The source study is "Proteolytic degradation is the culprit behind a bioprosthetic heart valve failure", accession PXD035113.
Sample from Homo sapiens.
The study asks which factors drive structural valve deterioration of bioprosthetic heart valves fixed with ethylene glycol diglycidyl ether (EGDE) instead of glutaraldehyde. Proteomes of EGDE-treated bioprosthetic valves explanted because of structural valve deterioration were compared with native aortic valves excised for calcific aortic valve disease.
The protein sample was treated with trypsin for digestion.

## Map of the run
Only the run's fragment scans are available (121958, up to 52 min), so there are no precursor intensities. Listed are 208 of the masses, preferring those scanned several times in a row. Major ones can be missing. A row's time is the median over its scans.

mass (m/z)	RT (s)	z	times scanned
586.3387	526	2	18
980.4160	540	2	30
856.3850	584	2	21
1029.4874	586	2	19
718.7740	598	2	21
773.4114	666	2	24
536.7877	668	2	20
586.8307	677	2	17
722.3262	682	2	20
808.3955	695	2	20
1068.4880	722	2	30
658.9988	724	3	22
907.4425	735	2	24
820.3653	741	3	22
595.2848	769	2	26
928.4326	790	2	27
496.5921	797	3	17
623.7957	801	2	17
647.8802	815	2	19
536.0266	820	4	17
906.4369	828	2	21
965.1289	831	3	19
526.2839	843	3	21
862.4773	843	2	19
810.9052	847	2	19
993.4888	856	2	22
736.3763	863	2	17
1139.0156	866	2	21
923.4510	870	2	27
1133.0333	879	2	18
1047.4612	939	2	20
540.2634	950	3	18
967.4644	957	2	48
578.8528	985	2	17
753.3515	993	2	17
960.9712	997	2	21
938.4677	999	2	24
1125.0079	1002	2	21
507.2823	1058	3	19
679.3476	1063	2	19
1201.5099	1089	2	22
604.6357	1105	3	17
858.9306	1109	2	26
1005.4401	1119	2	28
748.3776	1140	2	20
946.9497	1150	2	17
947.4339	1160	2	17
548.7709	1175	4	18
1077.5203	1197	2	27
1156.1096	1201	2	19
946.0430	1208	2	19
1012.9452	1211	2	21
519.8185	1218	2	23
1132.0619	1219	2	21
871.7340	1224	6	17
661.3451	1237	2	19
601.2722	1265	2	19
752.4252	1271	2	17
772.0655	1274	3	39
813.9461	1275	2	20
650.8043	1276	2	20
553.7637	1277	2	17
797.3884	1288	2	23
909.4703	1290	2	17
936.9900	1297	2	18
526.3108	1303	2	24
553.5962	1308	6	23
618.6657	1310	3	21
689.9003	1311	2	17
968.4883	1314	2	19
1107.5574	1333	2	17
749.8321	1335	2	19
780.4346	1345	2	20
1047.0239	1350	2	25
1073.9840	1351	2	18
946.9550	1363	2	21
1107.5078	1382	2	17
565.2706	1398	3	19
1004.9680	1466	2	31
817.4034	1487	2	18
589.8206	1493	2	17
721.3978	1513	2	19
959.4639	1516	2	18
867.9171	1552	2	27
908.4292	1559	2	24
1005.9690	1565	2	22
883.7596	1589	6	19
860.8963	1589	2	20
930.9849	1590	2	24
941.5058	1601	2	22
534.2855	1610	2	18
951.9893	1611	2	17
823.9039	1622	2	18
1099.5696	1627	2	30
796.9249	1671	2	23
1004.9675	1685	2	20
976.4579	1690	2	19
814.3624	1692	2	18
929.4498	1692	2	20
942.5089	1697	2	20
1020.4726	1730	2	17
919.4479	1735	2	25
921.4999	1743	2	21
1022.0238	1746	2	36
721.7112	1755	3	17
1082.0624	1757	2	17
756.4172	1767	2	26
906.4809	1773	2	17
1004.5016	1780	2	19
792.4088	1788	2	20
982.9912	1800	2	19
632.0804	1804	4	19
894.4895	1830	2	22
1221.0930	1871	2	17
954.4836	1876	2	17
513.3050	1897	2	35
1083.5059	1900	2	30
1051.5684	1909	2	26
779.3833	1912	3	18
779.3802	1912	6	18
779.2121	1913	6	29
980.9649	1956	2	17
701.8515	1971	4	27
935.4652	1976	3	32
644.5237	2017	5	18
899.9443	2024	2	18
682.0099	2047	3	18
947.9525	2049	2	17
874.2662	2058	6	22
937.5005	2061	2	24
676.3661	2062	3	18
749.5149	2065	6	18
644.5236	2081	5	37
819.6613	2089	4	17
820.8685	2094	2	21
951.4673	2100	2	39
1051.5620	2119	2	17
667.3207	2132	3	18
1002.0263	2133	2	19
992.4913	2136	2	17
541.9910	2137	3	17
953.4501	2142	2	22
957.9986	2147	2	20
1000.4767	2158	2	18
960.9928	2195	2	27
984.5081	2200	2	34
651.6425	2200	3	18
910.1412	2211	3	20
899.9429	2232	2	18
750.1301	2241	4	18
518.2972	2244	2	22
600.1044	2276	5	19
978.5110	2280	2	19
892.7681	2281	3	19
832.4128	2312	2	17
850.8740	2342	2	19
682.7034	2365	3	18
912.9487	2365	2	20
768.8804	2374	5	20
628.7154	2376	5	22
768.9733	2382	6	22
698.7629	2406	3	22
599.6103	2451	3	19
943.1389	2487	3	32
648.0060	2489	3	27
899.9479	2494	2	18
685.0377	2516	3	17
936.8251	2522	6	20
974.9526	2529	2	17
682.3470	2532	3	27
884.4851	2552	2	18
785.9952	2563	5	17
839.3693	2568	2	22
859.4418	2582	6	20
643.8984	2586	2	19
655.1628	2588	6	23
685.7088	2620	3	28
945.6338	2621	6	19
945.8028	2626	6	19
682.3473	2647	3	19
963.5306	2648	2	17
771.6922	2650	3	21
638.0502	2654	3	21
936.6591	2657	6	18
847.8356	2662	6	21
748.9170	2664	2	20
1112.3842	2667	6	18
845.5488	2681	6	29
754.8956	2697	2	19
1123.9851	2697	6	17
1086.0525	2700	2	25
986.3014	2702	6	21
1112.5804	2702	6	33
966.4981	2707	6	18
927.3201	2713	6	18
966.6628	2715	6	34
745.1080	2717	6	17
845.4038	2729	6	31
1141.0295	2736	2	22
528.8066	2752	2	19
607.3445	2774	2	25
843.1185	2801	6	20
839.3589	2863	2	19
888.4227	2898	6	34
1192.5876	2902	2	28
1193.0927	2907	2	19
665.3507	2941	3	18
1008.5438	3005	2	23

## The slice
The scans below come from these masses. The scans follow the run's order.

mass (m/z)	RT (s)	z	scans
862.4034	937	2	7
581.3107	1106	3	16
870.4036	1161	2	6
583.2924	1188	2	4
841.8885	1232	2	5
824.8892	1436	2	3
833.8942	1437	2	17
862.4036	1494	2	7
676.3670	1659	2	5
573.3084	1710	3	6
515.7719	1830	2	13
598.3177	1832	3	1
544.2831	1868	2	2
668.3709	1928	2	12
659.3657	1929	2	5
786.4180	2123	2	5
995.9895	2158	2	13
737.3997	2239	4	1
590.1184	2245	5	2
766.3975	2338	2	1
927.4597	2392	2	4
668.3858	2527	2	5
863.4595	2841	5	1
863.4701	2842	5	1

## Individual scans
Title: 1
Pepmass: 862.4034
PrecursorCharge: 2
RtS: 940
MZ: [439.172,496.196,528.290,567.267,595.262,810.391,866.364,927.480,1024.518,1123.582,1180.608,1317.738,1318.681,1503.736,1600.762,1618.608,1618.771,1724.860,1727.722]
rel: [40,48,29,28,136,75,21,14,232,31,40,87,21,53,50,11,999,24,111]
Fragment matches: b(3) = 439.172 | b(4) = 496.196 | a(5) = 567.267 | b(5) = 595.262
Proposed sequence: DWHGVPGQVD(cam)AAMAGR (prob. 0.20) / DWHGVPGQVDAAM(cam)AGR (prob. 0.15)

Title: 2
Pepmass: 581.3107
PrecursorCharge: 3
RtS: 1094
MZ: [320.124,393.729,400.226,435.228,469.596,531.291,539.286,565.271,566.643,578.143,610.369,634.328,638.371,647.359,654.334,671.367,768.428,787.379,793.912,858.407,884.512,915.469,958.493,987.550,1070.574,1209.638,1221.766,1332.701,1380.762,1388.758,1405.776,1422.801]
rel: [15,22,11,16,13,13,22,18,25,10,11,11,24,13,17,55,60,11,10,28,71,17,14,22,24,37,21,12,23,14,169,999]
Fragment matches: b(2) = 320.124 | y(3) = 435.228 | b(11)^2+ = 654.334 | y(5)-17 = 671.367 | y(6)-17 = 768.428 | b(7) = 858.407 | y(7) = 884.512 | y(9) = 1070.574 | y(10)-17 = 1209.638 | y(12)-17 = 1405.776 | y(12) = 1422.801
Proposed sequence: (cam)-FDPVRGEVPPRYPR (prob. 0.35)

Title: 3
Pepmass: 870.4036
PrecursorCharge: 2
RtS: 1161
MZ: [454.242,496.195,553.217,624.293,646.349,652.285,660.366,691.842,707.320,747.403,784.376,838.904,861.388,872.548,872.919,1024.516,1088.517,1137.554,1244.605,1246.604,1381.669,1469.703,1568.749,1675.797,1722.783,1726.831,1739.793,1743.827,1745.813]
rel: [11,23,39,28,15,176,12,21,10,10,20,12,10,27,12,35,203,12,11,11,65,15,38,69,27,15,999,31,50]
Fragment matches: b(3) = 496.195 | b(4) = 553.217 | a(5) = 624.293 | b(5) = 652.285 | y(7) = 707.320 | y(15)^2+ = 784.376 | prec-18^2+ = 861.388 | y(11)-64 = 1024.516 | y(11) = 1088.517 | y(13) = 1244.605 | y(14) = 1381.669 | prec = 1739.793
Proposed sequence: (cam)-DWHGVPGQVDAAM(ox)AGR (prob. 0.25) / D(cam)WHGVPGQVDAAM(ox)AGR (prob. 0.10)

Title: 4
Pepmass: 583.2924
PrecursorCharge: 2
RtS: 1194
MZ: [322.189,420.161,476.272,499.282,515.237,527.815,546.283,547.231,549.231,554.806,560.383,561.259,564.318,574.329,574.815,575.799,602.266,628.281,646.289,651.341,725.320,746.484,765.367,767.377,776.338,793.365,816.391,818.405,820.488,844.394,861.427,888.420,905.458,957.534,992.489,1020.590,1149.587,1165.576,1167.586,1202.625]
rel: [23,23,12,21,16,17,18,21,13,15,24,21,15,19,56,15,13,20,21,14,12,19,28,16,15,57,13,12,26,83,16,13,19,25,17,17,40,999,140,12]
Fragment matches: y(2) = 322.189 | b(3) = 515.237 | y(4) = 564.318 | b(4) = 602.266 | y(5) = 651.341 | b(6) = 844.394 | y(7)-17 = 905.458 | prec = 1165.576
Proposed sequence: (cam)-WRDSLEFR (prob. 0.30)

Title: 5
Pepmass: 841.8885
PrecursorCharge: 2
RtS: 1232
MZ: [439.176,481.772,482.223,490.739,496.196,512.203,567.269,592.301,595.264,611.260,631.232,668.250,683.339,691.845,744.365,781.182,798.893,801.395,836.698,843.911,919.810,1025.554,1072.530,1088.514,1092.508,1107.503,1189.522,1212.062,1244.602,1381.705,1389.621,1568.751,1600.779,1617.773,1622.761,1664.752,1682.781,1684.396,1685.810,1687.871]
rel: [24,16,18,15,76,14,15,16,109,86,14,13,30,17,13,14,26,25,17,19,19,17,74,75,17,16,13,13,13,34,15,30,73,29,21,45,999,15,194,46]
Fragment matches: b(3) = 439.176 | b(4) = 496.196 | a(5) = 567.269 | b(5) = 595.264 | y(11) = 1088.514 | b(10) = 1107.503 | y(13) = 1244.602 | prec = 1682.781
Proposed sequence: DWHGVP(ox)GQVDAAMAGR (prob. 0.35)

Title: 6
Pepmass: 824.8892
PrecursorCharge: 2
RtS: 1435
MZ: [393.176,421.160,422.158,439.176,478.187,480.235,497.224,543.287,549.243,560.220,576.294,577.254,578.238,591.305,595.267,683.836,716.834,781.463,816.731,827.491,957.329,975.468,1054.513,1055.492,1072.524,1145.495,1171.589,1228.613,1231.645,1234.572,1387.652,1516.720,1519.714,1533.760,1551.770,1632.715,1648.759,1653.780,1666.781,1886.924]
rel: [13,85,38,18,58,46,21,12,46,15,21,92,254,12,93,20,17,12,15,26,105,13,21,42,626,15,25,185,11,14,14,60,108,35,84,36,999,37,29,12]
Fragment matches: b(3) = 421.160 | b(4) = 478.187 | int(WHGV) = 480.235 | y(6) = 576.294 | b(5) = 577.254 | y(10) = 975.468 | y(11)-18 = 1054.513 | y(11)-17 = 1055.492 | y(11) = 1072.524 | y(12) = 1171.589 | y(13) = 1228.613 | y(15)-18 = 1533.760 | y(15) = 1551.770
Proposed sequence: D(-h2o)WHGVPGQVDAAMAGR (prob. 0.35)

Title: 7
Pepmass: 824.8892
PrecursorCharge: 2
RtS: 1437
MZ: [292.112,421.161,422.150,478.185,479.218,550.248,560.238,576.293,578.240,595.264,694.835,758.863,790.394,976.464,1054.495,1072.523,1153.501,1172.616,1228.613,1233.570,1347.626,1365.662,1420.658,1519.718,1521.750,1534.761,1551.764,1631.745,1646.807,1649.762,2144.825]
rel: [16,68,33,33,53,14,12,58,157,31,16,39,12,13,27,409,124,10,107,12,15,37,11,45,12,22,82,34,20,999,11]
Fragment matches: b(3) = 421.161 | b(4) = 478.185 | y(6) = 576.293 | y(8) = 790.394 | y(11)-18 = 1054.495 | y(11) = 1072.523 | y(13) = 1228.613 | y(14) = 1365.662 | y(15) = 1551.764
Proposed sequence: D(-h2o)WHGVPGQVDAAMAGR (prob. 0.40)

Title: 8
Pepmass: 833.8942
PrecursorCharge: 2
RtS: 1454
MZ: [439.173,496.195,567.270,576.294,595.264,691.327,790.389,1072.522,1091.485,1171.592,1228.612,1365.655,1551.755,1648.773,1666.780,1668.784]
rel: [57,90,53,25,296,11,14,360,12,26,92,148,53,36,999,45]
Fragment matches: b(3) = 439.173 | b(4) = 496.195 | a(5) = 567.270 | y(6) = 576.294 | b(5) = 595.264 | y(7) = 691.327 | y(8) = 790.389 | y(11) = 1072.522 | b(10) = 1091.485 | y(12) = 1171.592 | y(13) = 1228.612 | y(15) = 1551.755 | prec = 1666.780
Proposed sequence: DWHGVPGQVDAAMAGR (prob. 0.99)

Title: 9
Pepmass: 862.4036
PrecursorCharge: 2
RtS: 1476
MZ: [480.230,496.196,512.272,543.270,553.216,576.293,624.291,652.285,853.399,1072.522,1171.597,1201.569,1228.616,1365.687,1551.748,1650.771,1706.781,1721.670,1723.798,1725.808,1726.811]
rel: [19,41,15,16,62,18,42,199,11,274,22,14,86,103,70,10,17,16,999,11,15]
Fragment matches: b(3) = 496.196 | b(4) = 553.216 | y(6) = 576.293 | a(5) = 624.291 | b(5) = 652.285 | prec-18^2+ = 853.399 | y(11) = 1072.522 | y(12) = 1171.597 | y(13) = 1228.616 | y(14) = 1365.687 | y(15) = 1551.748 | prec = 1723.798
Proposed sequence: (cam)-DWHGVPGQVDAAMAGR (prob. 0.30) / D(cam)WHGVPGQVDAAMAGR (prob. 0.05)

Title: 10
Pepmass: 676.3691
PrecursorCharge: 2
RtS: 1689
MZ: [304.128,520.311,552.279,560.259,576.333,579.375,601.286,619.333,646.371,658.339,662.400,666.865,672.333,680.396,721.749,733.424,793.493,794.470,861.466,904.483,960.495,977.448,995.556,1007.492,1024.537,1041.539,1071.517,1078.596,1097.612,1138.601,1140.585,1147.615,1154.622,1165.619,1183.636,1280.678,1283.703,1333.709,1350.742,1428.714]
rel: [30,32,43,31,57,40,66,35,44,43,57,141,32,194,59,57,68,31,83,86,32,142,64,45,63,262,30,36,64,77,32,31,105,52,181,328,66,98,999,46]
Fragment matches: y(6)-18 = 662.400 | b(6) = 672.333 | y(6) = 680.396 | y(7) = 793.493 | y(8) = 995.556 | b(9) = 1007.492 | y(9)-18 = 1078.596 | y(10)-18 = 1165.619 | y(10) = 1183.636 | y(11) = 1280.678
Proposed sequence: APSTW(ox)LTAYVVK (prob. 0.90)

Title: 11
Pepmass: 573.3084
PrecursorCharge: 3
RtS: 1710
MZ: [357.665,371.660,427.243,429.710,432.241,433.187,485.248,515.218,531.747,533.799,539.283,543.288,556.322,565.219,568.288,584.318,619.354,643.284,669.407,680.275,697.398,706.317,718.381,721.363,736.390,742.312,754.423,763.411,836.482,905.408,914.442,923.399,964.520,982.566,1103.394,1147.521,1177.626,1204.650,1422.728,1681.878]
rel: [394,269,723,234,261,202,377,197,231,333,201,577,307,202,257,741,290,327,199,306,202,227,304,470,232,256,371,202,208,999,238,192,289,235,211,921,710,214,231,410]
Fragment matches: b(8)-18^2+ = 432.241 | b(4) = 485.248 | a(5) = 556.322 | b(5) = 584.318 | a(6) = 669.407 | b(6) = 697.398 | y(6)-18 = 718.381 | b(13)-17^2+ = 721.363 | y(6) = 736.390 | b(7)-17 = 763.411 | b(9)-18 = 964.520
Proposed sequence: NRDVVLT(-h2o)TTFVDDIK (prob. 0.25) / NRDVVLTT(-h2o)TFVDDIK (prob. 0.05) / NRDVVLTTT(-h2o)FVDDIK (prob. 0.05)

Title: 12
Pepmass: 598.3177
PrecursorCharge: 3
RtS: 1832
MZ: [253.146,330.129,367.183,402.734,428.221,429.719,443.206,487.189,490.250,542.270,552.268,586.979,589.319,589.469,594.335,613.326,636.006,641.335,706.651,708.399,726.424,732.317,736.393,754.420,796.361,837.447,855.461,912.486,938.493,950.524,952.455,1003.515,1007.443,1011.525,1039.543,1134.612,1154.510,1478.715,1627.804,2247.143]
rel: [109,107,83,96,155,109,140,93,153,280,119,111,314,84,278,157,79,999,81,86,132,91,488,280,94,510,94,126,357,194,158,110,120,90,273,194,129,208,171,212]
Fragment matches: int(VDD) = 330.129 | b(3) = 443.206 | y(4) = 490.250 | b(4) = 542.270 | y(5) = 589.319 | b(5) = 641.335 | a(6) = 726.424 | y(6) = 736.393 | b(6) = 754.420 | y(7) = 837.447 | b(7) = 855.461 | y(8) = 938.493 | y(9) = 1039.543 | y(10)-18 = 1134.612
Proposed sequence: (cam)-NRDVVLTTTFVDDIK (prob. 0.55) / NRD(cam)VVLTTTFVDDIK (prob. 0.10)

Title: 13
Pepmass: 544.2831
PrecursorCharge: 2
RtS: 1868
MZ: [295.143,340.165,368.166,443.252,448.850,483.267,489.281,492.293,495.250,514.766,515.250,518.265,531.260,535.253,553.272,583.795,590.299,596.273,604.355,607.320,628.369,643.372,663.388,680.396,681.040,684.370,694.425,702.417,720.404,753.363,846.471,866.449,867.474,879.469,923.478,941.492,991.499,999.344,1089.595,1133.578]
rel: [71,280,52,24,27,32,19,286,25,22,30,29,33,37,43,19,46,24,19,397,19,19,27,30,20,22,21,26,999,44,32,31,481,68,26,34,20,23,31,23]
Fragment matches: a(2) = 340.165 | y(4) = 492.293 | y(5)-17 = 590.299 | b(4) = 596.273 | y(5) = 607.320 | y(6) = 720.404 | y(7) = 867.474
Proposed sequence: (cam)-YFIDFVAR (prob. 0.85)

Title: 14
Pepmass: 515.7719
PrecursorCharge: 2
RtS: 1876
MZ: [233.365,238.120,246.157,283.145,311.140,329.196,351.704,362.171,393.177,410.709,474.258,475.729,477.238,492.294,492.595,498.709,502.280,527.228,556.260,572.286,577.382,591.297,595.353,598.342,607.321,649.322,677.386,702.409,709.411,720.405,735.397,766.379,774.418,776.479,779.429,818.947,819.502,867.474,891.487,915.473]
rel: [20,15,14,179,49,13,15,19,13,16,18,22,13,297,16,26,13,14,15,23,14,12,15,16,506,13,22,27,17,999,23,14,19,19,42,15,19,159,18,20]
Relative to scan 13, this peptide measures about 57.02 Da lighter. Recurring here: that scan's y(4), y(5), y(6) and y(7).
Fragment matches: y(2) = 246.157 | a(2) = 283.145 | b(2) = 311.140 | y(6)-18^2+ = 351.704 | int(DFV) = 362.171 | y(4) = 492.294 | y(5) = 607.321 | y(6) = 720.405 | y(7) = 867.474
Proposed sequence: YFIDFVAR (prob. 0.99)

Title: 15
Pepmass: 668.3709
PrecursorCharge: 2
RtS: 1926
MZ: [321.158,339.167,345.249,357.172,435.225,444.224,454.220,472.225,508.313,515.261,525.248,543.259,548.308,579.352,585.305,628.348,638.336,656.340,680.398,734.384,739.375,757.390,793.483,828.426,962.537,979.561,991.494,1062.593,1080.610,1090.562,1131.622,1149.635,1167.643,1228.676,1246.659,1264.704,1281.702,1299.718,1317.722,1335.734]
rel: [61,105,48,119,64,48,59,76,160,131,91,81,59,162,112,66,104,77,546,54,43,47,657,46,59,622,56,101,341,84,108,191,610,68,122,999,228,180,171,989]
Against scan 10, this peptide measures about 16.00 Da lighter. Recurring here: that scan's y(6) and y(7). Moved by the same mass: scan 10's b(6) to 656.340, b(9) to 991.494, y(8) to 979.561, y(10) to 1167.643, y(11) to 1264.704.
Fragment matches: b(4)-18 = 339.167 | y(3) = 345.249 | int(TAYV) = 435.225 | y(4) = 508.313 | a(5) = 515.261 | b(5)-18 = 525.248 | b(5) = 543.259 | y(5) = 579.352 | int(PSTWL) = 585.305 | a(6) = 628.348 | b(6)-18 = 638.336 | b(6) = 656.340 | y(6) = 680.398 | b(7)-18 = 739.375 | b(7) = 757.390 | y(7) = 793.483 | b(8) = 828.426 | y(8)-17 = 962.537 | y(8) = 979.561 | b(9) = 991.494 | y(9)-18 = 1062.593 | y(9) = 1080.610 | b(10) = 1090.562 | y(10)-18 = 1149.635 | y(10) = 1167.643 | y(11) = 1264.704 | prec = 1335.734
Proposed sequence: APSTWLTAYVVK (prob. 0.99)

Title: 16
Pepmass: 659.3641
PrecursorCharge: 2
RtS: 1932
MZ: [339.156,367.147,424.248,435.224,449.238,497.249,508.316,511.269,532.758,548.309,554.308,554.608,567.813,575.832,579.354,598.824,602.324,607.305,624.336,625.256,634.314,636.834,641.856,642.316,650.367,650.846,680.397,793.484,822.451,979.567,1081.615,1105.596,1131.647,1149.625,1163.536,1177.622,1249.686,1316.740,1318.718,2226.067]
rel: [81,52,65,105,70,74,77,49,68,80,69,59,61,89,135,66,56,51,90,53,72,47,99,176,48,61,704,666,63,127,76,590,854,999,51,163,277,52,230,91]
Fragment matches: int(TAYV) = 435.224 | int(LTAY) = 449.238 | y(4) = 508.316 | y(5) = 579.354 | prec-18^2+ = 650.367 | prec-17^2+ = 650.846 | y(6) = 680.397 | y(7) = 793.484 | y(8) = 979.567 | y(10) = 1149.625
Proposed sequence: APST(-h2o)WLTAYVVK (prob. 0.45) / APS(-h2o)TWLTAYVVK (prob. 0.45)

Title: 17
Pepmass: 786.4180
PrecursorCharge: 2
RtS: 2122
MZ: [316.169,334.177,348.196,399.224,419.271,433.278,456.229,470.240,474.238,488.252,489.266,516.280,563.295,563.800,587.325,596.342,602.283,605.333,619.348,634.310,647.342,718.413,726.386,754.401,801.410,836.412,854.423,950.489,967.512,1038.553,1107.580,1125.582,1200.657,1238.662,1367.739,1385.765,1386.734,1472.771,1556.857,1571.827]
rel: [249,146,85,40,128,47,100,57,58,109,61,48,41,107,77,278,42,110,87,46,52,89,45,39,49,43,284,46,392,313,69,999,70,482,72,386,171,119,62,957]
Fragment matches: b(3)-18 = 316.169 | b(3) = 334.177 | y(3) = 433.278 | b(5)-18 = 516.280 | y(9)^2+ = 563.295 | b(6)-18 = 587.325 | y(4) = 596.342 | b(6) = 605.333 | b(7) = 718.413 | y(6)-18 = 836.412 | y(6) = 854.423 | y(7)-17 = 950.489 | y(7) = 967.512 | y(8) = 1038.553 | y(9)-18 = 1107.580 | y(9) = 1125.582 | y(10) = 1238.662 | y(11)-18 = 1367.739 | y(12) = 1472.771 | prec = 1571.827
Proposed sequence: VSFLSALEEYTK(cam)K (prob. 0.65) / VSFLSALEEYTKK(cam) (prob. 0.05)

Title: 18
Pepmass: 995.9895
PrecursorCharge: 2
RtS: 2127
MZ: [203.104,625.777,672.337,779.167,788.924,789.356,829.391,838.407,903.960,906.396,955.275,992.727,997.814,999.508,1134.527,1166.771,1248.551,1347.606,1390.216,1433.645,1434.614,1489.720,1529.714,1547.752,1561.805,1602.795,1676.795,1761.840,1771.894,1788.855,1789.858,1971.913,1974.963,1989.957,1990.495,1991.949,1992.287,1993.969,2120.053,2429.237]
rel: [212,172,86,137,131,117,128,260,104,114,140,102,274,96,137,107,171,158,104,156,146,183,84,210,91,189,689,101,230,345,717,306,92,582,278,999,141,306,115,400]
Fragment matches: y(2) = 203.104 | b(15)-18^2+ = 829.391 | b(15)^2+ = 838.407 | b(8) = 906.396 | b(11) = 1248.551 | b(12) = 1347.606 | b(14)-18 = 1529.714 | b(14) = 1547.752 | b(16) = 1788.855 | b(16) 13C = 1789.858
Proposed sequence: DAPDHQELNLDVSLQLPS (prob. 0.85)

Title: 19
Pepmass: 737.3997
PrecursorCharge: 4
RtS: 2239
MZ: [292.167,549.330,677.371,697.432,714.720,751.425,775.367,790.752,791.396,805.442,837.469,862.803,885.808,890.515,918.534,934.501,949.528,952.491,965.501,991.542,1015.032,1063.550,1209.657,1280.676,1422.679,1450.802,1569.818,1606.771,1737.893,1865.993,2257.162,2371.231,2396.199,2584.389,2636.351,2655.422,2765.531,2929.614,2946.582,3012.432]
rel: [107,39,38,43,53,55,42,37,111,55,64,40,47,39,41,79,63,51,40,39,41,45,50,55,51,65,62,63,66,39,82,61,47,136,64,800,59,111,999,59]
Fragment matches: b(2) = 292.167 | y(19)^3+ = 714.720 | y(21)^3+ = 790.752 | b(7) = 805.442 | y(7) = 837.469 | y(24)^3+ = 885.808 | b(8) = 918.534 | y(8)-18 = 934.501 | y(8) = 952.491 | y(18)^2+ = 1015.032 | y(10) = 1209.657 | y(11) = 1280.676 | y(13) = 1450.802 | y(16) = 1737.893 | y(17) = 1865.993 | y(20) = 2257.162 | y(23) = 2584.389 | y(24) = 2655.422 | y(25)-18 = 2765.531 | prec = 2946.582
Proposed sequence: YKATLLDIYKTGEAVAEKDSEITFIK (prob. 0.99)

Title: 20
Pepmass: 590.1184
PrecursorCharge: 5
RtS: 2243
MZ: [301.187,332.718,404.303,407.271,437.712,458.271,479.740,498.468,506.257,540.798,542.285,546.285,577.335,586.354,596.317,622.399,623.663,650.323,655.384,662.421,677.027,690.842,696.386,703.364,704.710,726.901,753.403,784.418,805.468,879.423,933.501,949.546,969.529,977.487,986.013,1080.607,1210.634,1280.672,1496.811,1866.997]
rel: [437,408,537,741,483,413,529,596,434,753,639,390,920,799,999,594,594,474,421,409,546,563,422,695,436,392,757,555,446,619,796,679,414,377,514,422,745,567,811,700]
Fragment matches: int(KAT) = 301.187 | y(3) = 407.271 | y(9)^2+ = 540.798 | y(15)^3+ = 546.285 | b(5) = 577.335 | y(10)-18^2+ = 596.317 | y(18)^3+ = 677.027 | b(14)^2+ = 784.418 | y(17)^2+ = 933.501 | y(9) = 1080.607 | y(11) = 1280.672 | b(13) = 1496.811 | b(17) = 1866.997
Proposed sequence: YKATLLDIYKTGEAVAEKDSEITFIK (prob. 0.90)

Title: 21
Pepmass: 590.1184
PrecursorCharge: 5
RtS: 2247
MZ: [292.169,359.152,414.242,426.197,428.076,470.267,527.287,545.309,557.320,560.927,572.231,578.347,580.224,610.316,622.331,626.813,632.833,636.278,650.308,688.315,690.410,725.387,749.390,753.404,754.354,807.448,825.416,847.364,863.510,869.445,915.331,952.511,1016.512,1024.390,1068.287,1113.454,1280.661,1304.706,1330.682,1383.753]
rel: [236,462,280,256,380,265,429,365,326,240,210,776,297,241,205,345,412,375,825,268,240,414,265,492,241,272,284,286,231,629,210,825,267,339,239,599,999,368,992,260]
Same neutral mass as scan 19, at another charge and at about the same time. Shared peaks include that scan's b(2), y(8) and y(11).
Fragment matches: b(2) = 292.169 | y(14)^3+ = 527.287 | b(6) = 690.410 | y(16)^2+ = 869.445 | y(8) = 952.511 | y(11) = 1280.661 | y(25)-17^2+ = 1383.753
Proposed sequence: YKATLLDIYKTGEAVAEKDSEITFIK (prob. 0.60)

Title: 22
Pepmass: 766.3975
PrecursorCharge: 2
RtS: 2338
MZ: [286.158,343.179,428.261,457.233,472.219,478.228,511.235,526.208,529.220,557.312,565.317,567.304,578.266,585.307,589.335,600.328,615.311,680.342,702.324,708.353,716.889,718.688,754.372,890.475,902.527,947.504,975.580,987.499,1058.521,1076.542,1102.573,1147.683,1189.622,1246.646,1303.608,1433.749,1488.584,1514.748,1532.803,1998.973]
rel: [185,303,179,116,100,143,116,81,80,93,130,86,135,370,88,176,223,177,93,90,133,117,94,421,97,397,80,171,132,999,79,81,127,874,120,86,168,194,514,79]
Fragment matches: b(2) = 286.158 | b(3) = 343.179 | a(5) = 557.312 | y(5) = 565.317 | b(5)-18 = 567.304 | b(5) = 585.307 | y(12)-17^2+ = 615.311 | y(6) = 680.342 | y(13)-17^2+ = 708.353 | y(8) = 890.475 | y(9) = 947.504 | y(10)-18 = 1058.521 | y(10) = 1076.542 | y(11) = 1189.622 | y(12) = 1246.646
Proposed sequence: VWGIEGPIDAAFTR (prob. 0.99)

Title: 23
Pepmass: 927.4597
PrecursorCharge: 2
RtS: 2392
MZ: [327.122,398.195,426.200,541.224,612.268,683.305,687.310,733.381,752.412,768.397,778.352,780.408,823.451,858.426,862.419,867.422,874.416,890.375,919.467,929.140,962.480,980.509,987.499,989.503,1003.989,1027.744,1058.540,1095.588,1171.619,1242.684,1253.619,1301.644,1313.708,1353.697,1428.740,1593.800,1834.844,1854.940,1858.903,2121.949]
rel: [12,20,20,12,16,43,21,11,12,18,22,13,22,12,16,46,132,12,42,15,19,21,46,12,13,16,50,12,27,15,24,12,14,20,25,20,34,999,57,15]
Fragment matches: b(4) = 426.200 | b(5) = 541.224 | b(6) = 612.268 | b(7) = 683.305 | b(9) = 867.422 | y(8) = 874.416 | b(10)-18 = 962.480 | b(10) = 980.509 | y(9) = 987.499 | y(10) = 1058.540 | y(11) = 1171.619 | y(13) = 1313.708 | y(14) = 1428.740
Proposed sequence: PDNVDAALALPAHSYSGR (prob. 0.90)

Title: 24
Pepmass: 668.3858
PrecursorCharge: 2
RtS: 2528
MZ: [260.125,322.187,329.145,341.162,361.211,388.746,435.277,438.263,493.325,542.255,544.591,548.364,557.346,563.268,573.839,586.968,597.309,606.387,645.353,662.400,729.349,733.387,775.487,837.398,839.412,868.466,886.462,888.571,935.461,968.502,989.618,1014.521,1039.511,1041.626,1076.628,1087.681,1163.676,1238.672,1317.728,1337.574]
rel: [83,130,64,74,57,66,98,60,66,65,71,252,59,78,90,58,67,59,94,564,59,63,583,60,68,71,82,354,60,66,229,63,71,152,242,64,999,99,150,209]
Fragment matches: b(3) = 260.125 | y(2) = 322.187 | b(4)-18 = 329.145 | y(3) = 435.277 | y(4) = 548.364 | y(10)-17^2+ = 573.839 | y(5) = 662.400 | y(6) = 775.487 | y(7) = 888.571 | y(8) = 989.618 | y(9) = 1076.628 | y(10) = 1163.676
Proposed sequence: TASSTLLNILFR (prob. 0.99)

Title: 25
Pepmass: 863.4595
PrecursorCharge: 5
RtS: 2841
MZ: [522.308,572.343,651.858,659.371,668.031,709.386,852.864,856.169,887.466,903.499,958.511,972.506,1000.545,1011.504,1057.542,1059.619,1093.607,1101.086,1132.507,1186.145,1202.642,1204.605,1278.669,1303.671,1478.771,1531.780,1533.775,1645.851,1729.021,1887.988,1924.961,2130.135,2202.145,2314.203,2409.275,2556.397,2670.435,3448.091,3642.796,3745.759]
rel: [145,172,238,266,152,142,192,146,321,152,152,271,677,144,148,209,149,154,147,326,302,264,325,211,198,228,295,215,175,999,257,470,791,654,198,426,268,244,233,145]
Fragment matches: y(4) = 522.308 | y(5) = 659.371 | y(15)^2+ = 887.466 | b(17)^2+ = 972.506 | y(17)^2+ = 1000.545 | b(19)^2+ = 1057.542 | y(10) = 1202.642 | y(22)^2+ = 1278.669 | y(11) = 1303.671 | y(13) = 1531.780 | b(34)-17^2+ = 1887.988 | b(21) = 2314.203 | b(22)-18 = 2409.275 | y(22) = 2556.397
Proposed sequence: LFLKDN(deam)GLVGIEEQSLWGLAELLELDLTSNQLTHLPHR (prob. 0.60)

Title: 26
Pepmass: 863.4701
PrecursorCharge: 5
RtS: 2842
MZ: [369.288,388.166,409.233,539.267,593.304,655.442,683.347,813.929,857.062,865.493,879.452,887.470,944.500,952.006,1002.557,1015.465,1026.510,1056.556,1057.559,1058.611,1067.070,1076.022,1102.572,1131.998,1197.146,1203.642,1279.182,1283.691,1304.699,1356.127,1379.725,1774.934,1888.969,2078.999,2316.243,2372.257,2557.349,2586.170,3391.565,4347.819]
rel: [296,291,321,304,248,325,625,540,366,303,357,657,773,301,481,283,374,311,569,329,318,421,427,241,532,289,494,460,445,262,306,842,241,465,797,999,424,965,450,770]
Fragment matches: y(3) = 409.233 | y(10)-18^2+ = 593.304 | b(15)-17^2+ = 813.929 | y(15)-17^2+ = 879.452 | y(16)^2+ = 944.500 | y(8) = 1002.557 | y(18)-18^2+ = 1056.556 | y(10) = 1203.642 | y(22)^2+ = 1279.182 | y(11) = 1304.699 | y(15) = 1774.934 | y(22) = 2557.349
Proposed sequence: LFLKDNGLVGIEEQSLWGLAELLELDLTSNQ(deam)LTHLPHR (prob. 0.40) / LFLKDNGLVGIEEQSLWGLAELLELDLTSN(deam)QLTHLPHR (prob. 0.20)

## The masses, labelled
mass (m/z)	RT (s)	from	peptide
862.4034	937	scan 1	DWHGVPGQVD(cam)AAMAGR (only a guess)
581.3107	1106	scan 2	(cam)-FDPVRGEVPPRYPR (only a guess)
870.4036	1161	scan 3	(cam)-DWHGVPGQVDAAM(ox)AGR (only a guess)
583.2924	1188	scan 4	(cam)-WRDSLEFR (only a guess)
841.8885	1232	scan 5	DWHGVP(ox)GQVDAAMAGR (only a guess)
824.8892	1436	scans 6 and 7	D(-h2o)WHGVPGQVDAAMAGR (only a guess)
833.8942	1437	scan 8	DWHGVPGQVDAAMAGR
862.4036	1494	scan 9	(cam)-DWHGVPGQVDAAMAGR (only a guess)
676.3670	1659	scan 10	APSTW(ox)LTAYVVK
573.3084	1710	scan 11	NRDVVLT(-h2o)TTFVDDIK (only a guess)
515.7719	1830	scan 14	YFIDFVAR
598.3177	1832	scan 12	(cam)-NRDVVLTTTFVDDIK (uncertain)
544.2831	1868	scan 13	(cam)-YFIDFVAR
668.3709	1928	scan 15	APSTWLTAYVVK
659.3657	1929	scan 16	APST(-h2o)WLTAYVVK (site uncertain)
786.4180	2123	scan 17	VSFLSALEEYTK(cam)K (uncertain)
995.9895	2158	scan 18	DAPDHQELNLDVSLQLPS
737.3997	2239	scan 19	YKATLLDIYKTGEAVAEKDSEITFIK
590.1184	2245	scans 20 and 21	YKATLLDIYKTGEAVAEKDSEITFIK
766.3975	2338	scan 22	VWGIEGPIDAAFTR
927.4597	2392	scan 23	PDNVDAALALPAHSYSGR
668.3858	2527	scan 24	TASSTLLNILFR
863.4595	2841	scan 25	LFLKDN(deam)GLVGIEEQSLWGLAELLELDLTSNQLTHLPHR (uncertain)
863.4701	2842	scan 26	LFLKDNGLVGIEEQSLWGLAELLELDLTSNQ(deam)LTHLPHR (only a guess)